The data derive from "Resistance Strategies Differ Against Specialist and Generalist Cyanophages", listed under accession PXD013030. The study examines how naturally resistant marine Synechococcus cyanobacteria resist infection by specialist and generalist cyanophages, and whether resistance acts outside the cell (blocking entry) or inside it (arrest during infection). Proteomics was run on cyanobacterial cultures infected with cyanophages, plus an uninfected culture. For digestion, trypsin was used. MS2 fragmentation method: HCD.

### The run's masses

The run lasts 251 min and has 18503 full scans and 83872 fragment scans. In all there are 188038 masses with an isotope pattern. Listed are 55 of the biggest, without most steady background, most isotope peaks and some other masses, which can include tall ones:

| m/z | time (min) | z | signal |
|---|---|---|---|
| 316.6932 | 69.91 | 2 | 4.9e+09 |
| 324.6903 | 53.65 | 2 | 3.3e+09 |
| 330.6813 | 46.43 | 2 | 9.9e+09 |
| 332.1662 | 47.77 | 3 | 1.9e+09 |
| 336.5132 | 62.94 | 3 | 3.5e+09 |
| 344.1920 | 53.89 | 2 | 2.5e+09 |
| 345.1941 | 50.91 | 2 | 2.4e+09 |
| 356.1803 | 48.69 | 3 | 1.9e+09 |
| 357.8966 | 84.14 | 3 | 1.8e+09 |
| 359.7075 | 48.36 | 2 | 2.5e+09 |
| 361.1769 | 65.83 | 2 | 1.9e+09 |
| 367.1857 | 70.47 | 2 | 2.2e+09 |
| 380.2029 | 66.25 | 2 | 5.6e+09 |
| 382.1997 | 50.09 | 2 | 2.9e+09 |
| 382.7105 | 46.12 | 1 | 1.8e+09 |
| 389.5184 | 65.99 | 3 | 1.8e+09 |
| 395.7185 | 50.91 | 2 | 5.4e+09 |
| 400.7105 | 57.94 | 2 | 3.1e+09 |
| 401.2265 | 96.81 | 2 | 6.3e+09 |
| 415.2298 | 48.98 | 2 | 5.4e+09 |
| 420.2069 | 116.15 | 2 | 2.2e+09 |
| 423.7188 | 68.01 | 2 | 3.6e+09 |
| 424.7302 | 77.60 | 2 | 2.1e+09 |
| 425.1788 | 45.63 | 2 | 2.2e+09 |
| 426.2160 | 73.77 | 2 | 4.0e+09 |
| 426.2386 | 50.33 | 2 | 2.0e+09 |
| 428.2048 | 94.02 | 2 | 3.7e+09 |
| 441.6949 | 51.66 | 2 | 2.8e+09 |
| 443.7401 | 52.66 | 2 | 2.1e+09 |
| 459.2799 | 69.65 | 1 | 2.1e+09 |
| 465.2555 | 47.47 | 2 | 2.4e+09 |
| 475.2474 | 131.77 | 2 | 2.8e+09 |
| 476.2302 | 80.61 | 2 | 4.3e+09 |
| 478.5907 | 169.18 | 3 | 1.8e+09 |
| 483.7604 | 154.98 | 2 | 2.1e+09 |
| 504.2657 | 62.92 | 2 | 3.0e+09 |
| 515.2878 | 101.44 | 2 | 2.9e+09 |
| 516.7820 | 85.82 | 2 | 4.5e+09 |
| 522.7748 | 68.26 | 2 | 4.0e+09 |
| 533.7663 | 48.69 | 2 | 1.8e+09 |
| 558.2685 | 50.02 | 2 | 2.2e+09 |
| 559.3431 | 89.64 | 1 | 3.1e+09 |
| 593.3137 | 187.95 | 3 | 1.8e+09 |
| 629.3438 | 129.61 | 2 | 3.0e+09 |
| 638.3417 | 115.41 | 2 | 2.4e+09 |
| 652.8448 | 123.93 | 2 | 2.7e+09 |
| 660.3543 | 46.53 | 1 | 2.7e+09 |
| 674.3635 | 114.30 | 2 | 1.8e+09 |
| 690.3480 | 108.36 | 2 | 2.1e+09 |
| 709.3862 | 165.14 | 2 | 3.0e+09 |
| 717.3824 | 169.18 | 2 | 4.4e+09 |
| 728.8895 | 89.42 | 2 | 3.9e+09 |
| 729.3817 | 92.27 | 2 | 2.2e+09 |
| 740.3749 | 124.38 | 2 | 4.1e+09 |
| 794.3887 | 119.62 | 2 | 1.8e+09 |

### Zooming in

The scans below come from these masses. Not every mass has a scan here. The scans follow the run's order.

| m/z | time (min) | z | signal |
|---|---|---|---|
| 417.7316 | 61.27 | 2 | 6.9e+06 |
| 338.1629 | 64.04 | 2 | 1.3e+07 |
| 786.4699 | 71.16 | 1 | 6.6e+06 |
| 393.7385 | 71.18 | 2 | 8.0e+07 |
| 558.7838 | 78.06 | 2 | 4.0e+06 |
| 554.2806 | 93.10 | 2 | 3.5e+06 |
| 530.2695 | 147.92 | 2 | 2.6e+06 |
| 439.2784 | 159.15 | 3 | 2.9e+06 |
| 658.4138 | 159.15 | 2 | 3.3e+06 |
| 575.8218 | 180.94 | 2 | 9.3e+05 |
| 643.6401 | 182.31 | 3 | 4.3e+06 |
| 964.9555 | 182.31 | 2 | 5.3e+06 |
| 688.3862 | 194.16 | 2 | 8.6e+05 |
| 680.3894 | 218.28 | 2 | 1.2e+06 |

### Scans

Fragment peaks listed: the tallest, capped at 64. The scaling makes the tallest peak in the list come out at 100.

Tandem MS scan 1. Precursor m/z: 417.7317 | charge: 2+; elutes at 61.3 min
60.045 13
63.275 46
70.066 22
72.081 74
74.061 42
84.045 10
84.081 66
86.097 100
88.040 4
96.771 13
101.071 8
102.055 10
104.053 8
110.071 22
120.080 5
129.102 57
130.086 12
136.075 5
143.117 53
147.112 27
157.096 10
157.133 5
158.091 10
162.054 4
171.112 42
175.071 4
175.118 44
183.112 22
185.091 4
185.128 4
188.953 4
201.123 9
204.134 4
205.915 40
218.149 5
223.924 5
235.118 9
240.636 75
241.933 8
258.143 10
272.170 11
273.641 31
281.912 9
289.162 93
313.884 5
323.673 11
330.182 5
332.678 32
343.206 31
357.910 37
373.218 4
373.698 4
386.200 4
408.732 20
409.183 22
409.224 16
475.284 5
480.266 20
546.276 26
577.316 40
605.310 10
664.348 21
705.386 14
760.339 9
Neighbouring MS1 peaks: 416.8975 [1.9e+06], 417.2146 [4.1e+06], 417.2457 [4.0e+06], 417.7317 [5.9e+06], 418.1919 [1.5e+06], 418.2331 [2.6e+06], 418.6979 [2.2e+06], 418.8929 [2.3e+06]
Fragment ions: 175.118 y1 +R | 272.170 y2 +P | 343.206 y3 +A | 480.266 y4 +H | 240.636 y4^2 | 577.316 y5 +P | 289.162 y5^2 | 664.348 y6 +S | 332.678 y6^2 | 171.112 b2 +GL | 258.143 b3 +S | 158.091 y1-NH3 | 323.673 y6-H2O^2 | 143.117 a2 | 157.096 internal SP-CO | 183.112 internal LS-H2O | 185.091 internal SP | 201.123 internal LS | 235.118 internal PH | 60.045 imm(S) | 70.066 imm(P) | 86.097 imm(L/I) | 110.071 imm(H)
Candidates: {"GLSPHAPR": 0.99}

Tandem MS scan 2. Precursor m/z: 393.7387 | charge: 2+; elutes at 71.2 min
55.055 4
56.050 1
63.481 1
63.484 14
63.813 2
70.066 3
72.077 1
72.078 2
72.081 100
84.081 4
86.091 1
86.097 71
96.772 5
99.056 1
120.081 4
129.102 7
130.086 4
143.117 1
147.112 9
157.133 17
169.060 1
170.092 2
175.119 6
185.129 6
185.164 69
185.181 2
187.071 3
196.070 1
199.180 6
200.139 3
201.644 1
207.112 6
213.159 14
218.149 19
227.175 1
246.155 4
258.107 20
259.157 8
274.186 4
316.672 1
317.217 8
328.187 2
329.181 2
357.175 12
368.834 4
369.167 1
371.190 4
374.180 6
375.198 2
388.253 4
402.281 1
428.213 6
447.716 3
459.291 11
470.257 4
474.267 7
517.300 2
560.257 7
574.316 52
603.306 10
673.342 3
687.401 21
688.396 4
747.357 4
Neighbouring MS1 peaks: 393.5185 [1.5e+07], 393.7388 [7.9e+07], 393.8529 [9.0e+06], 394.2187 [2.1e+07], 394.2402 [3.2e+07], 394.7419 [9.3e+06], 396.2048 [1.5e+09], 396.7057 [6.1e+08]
Fragment ions: 147.112 y1 +K | 218.149 y2 +A | 317.217 y3 +V | 388.253 y4 +A | 459.291 y5 +A | 574.316 y6 +D | 687.401 y7 +L | 213.159 b2 +VL | 328.187 b3 +D | 470.257 b5 +AA | 129.102 y1-H2O | 130.086 y1-NH3 | 200.139 y2-H2O | 185.164 a2 | 187.071 internal DA | 258.107 internal DAA | 357.175 internal DAAV | 371.190 internal LDAA | 72.081 imm(V) | 84.081 imm(K-NH3) | 86.097 imm(L/I)
Candidates: {"VLDAAVAK": 0.99}

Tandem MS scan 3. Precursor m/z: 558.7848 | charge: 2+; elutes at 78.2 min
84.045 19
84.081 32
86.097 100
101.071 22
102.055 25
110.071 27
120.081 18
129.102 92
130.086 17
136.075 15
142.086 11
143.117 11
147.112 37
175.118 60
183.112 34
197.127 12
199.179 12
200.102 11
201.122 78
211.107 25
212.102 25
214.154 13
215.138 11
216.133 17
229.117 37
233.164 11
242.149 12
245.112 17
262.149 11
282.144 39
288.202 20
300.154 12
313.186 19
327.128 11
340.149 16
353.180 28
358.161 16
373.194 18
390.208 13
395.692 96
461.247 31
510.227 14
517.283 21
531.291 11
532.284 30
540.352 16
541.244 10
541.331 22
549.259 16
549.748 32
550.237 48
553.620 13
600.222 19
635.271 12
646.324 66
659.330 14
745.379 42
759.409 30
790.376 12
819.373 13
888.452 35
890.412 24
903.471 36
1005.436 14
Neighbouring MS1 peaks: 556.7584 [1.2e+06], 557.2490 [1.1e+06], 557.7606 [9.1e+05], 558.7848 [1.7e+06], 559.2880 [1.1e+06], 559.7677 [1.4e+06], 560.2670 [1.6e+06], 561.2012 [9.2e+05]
Fragment ions: 175.118 y1 +R | 262.149 y2 +S | 390.208 y3 +Q | 461.247 y4 +A | 532.284 y5 +A | 646.324 y6 +N | 759.409 y7 +L | 888.452 y8 +E | 229.117 b2 +EV | 358.161 b3 +E | 211.107 b2-H2O | 340.149 b3-H2O | 102.055 a1 | 201.122 a2 | 84.045 imm(E-H2O) | 86.097 imm(L/I) | 101.071 imm(Q)
Candidates: {"EVELNAAQSR": 0.99}
Apparently also in the isolation window: LDAC[Carbamidomethyl]QDQIR, 2+, precursor 559.76. Ions: 288.202 y2 | 300.154 b3 | 531.291 y4 | 819.373 y6 | 890.412 y7 | 1005.436 y8

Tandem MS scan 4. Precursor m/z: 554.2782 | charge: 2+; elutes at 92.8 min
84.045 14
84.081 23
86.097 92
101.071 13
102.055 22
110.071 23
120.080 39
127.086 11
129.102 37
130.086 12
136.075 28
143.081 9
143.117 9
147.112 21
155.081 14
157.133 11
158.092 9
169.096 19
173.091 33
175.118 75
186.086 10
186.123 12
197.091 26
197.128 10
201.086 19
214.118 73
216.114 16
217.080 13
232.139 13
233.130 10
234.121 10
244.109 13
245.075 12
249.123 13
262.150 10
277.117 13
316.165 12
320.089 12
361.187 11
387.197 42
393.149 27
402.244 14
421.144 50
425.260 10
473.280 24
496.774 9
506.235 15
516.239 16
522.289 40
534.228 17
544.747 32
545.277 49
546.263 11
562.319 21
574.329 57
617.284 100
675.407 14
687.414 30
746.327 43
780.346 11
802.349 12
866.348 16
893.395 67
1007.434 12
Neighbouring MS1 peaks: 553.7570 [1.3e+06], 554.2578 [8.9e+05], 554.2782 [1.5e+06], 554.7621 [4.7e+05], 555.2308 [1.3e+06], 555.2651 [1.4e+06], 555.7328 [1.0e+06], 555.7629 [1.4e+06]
Fragment ions: 175.118 y1 +R | 232.139 y2 +G | 402.244 y4 +AV | 473.280 y5 +A | 574.329 y6 +T | 687.414 y7 +L | 421.144 b4 | 534.228 b5 +L | 158.092 y1-NH3 | 84.045 a1 | 393.149 a4 | 506.235 a5 | 545.277 prec-H2O^2 | 86.097 imm(L/I) | 101.071 imm(Q) | 110.071 imm(H)
Candidates: {"[Gln->pyro-Glu]-QDGHLTAAVGR": 0.99}

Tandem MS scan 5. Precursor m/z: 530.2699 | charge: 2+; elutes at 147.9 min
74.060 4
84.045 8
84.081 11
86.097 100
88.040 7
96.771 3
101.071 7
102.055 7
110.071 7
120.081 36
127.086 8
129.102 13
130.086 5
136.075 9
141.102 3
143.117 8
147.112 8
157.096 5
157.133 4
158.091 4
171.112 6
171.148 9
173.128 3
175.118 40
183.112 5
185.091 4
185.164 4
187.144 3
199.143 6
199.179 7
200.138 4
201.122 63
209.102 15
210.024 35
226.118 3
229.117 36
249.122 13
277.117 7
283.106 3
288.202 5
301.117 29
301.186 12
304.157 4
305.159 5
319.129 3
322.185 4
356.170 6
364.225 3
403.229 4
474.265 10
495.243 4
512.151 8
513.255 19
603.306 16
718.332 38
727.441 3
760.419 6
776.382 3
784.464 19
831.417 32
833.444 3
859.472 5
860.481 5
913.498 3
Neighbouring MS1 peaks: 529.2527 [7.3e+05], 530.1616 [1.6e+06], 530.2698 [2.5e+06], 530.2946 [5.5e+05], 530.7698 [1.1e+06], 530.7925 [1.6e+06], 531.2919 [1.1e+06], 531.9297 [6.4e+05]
Fragment ions: 175.118 y1 +R | 304.157 y2 +E | 403.229 y3 +V | 474.265 y4 +A | 603.306 y5 +E | 718.332 y6 +D | 831.417 y7 +L | 229.117 b2 +DL | 158.091 y1-NH3 | 88.040 a1 | 201.122 a2 | 143.117 internal AV-CO | 171.112 internal AV | 84.045 imm(E-H2O) | 86.097 imm(L/I) | 102.055 imm(E)
Candidates: {"DLLDEAVER": 0.99}

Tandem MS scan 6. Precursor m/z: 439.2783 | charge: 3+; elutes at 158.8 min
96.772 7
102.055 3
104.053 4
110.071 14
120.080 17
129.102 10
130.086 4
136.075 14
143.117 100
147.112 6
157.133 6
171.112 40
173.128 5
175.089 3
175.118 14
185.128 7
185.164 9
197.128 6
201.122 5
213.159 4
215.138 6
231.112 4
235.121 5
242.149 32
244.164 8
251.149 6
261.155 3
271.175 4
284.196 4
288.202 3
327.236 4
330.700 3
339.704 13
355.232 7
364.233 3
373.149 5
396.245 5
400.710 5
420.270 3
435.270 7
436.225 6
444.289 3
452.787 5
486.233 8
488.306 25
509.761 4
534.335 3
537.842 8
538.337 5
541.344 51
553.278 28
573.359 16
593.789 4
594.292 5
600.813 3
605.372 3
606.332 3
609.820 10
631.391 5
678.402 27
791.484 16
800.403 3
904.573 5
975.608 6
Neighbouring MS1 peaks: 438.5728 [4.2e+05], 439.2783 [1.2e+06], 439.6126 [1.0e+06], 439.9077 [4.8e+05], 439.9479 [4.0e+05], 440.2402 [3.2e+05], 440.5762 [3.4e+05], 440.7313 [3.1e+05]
Fragment ions: 175.118 y1 +R | 444.289 y4 +GLV | 541.344 y5 +P | 271.175 y5^2 | 678.402 y6 +H | 339.704 y6^2 | 791.484 y7 +L | 396.245 y7^2 | 904.573 y8 +I | 452.787 y8^2 | 975.608 y9 +A | 488.306 y9^2 | 537.842 y10^2 +V | 573.359 y11^2 +A | 420.270 y12^3 +I | 171.112 b2 +GI | 242.149 b3 +A | 143.117 a2 | 157.133 internal IA-CO | 185.128 internal IA | 185.164 internal LV-CO | 213.159 internal LV | 251.149 internal LH | 284.196 internal IAV | 355.232 internal IAVA | 364.233 internal ILH | 435.270 internal AILH | 110.071 imm(H)
Candidates: {"GIAVAILHPGLVR": 0.99}

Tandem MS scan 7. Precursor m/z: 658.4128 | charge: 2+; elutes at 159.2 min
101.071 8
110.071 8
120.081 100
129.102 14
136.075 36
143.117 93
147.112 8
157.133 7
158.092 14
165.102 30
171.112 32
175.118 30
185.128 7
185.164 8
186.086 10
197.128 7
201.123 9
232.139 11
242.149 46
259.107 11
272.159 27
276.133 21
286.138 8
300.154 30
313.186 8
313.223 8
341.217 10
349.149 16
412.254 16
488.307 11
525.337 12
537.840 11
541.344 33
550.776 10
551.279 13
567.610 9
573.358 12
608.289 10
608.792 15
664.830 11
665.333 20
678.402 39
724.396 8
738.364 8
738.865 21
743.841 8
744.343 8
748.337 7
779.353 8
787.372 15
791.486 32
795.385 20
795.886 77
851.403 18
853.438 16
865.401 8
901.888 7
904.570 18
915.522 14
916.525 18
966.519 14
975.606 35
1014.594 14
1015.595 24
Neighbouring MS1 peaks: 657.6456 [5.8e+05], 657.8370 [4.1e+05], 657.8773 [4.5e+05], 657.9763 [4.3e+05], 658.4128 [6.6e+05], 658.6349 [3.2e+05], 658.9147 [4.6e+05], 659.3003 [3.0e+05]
The same neutral mass as scan 6, at another charge and at about the same time. Shared peaks include scan 6's y5, y6, y7, y8, y9, y9^2, y10^2 and y11^2.
Fragment ions: 175.118 y1 +R | 541.344 y5 | 678.402 y6 +H | 791.486 y7 +L | 904.570 y8 +I | 975.606 y9 +A | 488.307 y9^2 | 537.840 y10^2 +V | 573.358 y11^2 +A | 171.112 b2 +GI | 242.149 b3 +A | 341.217 b4 +V | 412.254 b5 +A | 525.337 b6 +I | 158.092 y1-NH3 | 143.117 a2 | 313.223 a4 | 110.071 imm(H)
Candidates: {"GIAVAILHPGLVR": 0.99}

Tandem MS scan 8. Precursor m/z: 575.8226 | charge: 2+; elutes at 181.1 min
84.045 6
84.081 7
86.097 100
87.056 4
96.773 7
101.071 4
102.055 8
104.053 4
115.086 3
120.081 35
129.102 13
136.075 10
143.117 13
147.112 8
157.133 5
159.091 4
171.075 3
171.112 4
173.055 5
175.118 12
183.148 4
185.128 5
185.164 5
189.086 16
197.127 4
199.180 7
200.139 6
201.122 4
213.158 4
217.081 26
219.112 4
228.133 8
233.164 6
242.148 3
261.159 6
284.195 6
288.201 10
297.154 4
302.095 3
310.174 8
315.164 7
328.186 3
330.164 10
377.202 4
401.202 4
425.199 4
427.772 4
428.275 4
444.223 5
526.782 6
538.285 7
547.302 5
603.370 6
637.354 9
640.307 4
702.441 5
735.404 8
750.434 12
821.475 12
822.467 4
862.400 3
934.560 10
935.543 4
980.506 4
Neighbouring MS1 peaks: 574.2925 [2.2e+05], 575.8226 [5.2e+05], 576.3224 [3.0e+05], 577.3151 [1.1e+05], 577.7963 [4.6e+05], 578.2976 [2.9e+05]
Fragment ions: 147.112 y1 +K | 310.174 y2 +Y | 425.199 y3 +D | 538.285 y4 +L | 637.354 y5 +V | 750.434 y6 +L | 821.475 y7 +A | 934.560 y8 +L | 217.081 b2 +SE | 330.164 b3 +L | 401.202 b4 +A | 129.102 y1-H2O | 189.086 a2 | 157.133 internal LA-CO | 185.128 internal LA | 185.164 internal LV-CO | 213.158 internal LV | 284.195 internal ALV | 328.186 internal VLD | 84.045 imm(E-H2O) | 84.081 imm(K-NH3) | 86.097 imm(L/I) | 102.055 imm(E) | 136.075 imm(Y)
Candidates: {"SELALVLDYK": 0.99}

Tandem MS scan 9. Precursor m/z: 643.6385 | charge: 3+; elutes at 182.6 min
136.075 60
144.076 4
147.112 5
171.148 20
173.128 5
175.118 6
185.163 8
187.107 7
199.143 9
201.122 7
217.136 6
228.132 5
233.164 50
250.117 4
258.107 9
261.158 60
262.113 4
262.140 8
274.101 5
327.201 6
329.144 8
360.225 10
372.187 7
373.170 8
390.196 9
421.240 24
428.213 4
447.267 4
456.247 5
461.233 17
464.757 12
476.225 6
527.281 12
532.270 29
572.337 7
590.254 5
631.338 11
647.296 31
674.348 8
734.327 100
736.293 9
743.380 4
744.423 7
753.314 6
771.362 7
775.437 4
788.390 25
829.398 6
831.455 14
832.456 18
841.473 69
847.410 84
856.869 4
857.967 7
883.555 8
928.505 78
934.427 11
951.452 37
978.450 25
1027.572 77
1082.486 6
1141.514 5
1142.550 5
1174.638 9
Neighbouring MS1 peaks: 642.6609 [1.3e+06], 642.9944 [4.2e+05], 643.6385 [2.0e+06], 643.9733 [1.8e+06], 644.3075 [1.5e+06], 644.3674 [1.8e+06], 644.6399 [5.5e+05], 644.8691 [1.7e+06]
Fragment ions: 147.112 y1 +K | 262.140 y2 +D | 390.196 y3 +Q | 461.233 y4 +A | 532.270 y5 +A | 647.296 y6 +D | 734.327 y7 +S | 847.410 y8 +L | 978.450 y9 +M | 1141.514 y10 +Y | 199.143 b2 +VV | 327.201 b3 +Q | 456.247 b4 +E | 527.281 b5 +A | 674.348 b6 +F | 788.390 b7 +N | 951.452 b8 +Y | 1082.486 b9 +M | 372.187 y3-H2O | 373.170 y3-NH3 | 829.398 y8-H2O | 771.362 b7-NH3 | 934.427 b8-NH3 | 171.148 a2 | 173.128 internal LS-CO | 201.122 internal LS | 228.132 internal VQ | 258.107 internal QE | 274.101 internal SDA | 329.144 internal QEA | 428.213 internal VQEA | 136.075 imm(Y)
Candidates: {"VVQEAFNYMLSDAAQDK": 0.99}

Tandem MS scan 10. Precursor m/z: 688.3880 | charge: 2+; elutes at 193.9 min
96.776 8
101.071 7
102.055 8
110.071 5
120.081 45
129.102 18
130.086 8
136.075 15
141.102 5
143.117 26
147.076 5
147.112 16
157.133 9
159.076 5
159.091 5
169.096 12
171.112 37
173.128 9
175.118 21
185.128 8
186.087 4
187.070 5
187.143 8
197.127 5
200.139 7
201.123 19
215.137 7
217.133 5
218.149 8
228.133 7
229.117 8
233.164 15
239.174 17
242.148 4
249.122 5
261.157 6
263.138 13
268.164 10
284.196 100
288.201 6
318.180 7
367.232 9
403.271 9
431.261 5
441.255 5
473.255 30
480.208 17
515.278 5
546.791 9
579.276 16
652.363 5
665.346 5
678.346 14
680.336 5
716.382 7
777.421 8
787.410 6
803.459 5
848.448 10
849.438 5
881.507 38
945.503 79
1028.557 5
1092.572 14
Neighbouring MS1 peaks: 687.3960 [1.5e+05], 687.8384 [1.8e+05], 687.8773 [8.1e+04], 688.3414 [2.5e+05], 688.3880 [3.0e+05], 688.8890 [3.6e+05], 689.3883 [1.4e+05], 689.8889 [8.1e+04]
Fragment ions: 147.112 y1 +K | 480.208 y4 +GEM[Oxidation] | 579.276 y5 +V | 678.346 y6 +V | 777.421 y7 +V | 848.448 y8 +A | 945.503 y9 +P | 473.255 y9^2 | 1092.572 y10 +F | 546.791 y10^2 | 171.112 b2 +GL | 284.196 b3 +L | 431.261 b4 +F | 129.102 y1-H2O | 130.086 y1-NH3 | 515.278 y5-CH4SO | 881.507 y9-CH4SO | 441.255 y9-CH4SO^2 | 143.117 a2 | 403.271 a4 | 141.102 internal PA-CO | 159.076 internal GE-CO | 169.096 internal PA | 187.070 internal GE | 233.164 internal LF-CO | 261.157 internal LF | 268.164 internal PAV | 367.232 internal PAVV | 102.055 imm(E) | 120.081 imm(F)
Candidates: {"GLLFPAVVVGEM[Oxidation]K": 0.99}

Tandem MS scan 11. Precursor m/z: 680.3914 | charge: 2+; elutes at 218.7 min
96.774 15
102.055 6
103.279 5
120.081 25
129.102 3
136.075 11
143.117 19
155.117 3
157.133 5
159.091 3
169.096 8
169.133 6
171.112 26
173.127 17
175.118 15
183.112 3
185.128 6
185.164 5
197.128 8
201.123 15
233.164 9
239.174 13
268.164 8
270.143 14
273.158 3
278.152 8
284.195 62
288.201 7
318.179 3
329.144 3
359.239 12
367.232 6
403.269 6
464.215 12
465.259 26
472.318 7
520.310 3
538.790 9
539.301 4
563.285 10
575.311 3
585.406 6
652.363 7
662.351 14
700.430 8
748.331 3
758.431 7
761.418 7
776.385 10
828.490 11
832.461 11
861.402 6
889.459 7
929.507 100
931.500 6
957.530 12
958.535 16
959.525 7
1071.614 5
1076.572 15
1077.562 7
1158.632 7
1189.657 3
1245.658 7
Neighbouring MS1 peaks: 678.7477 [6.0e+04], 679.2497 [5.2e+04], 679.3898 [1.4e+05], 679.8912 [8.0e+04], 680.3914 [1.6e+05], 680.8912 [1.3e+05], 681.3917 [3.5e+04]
Relative to scan 10, this peptide measures about 15.99 Da lighter. Recurring here: scan 10's b2 and b3. Moved by the same mass: that scan's y4 to 464.215, y5 to 563.285, y6 to 662.351, y7 to 761.418, y8 to 832.461.
Fragment ions: 278.152 y2 +MK | 464.215 y4 +GE | 563.285 y5 +V | 662.351 y6 +V | 761.418 y7 +V | 832.461 y8 +A | 929.507 y9 +P | 465.259 y9^2 | 1076.572 y10 +F | 538.790 y10^2 | 1189.657 y11 +L | 171.112 b2 +GL | 284.195 b3 +L | 129.102 y1-H2O | 143.117 a2 | 169.096 internal PA | 268.164 internal PAV | 367.232 internal PAVV | 102.055 imm(E) | 120.081 imm(F)
Candidates: {"GLLFPAVVVGEMK": 0.90}

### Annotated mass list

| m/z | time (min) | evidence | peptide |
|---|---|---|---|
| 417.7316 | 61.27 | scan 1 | GLSPHAPR |
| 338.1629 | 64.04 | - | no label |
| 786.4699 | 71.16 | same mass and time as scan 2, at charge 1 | VLDAAVAK |
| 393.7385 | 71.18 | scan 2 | VLDAAVAK |
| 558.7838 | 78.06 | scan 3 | EVELNAAQSR |
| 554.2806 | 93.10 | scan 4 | [Gln->pyro-Glu]-QDGHLTAAVGR |
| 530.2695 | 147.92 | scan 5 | DLLDEAVER |
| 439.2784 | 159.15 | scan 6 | GIAVAILHPGLVR |
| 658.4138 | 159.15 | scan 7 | GIAVAILHPGLVR |
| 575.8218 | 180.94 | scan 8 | SELALVLDYK |
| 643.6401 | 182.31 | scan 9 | VVQEAFNYMLSDAAQDK |
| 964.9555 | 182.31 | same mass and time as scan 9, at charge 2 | VVQEAFNYMLSDAAQDK |
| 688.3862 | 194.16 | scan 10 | GLLFPAVVVGEM[Oxidation]K |
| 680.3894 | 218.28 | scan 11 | GLLFPAVVVGEMK |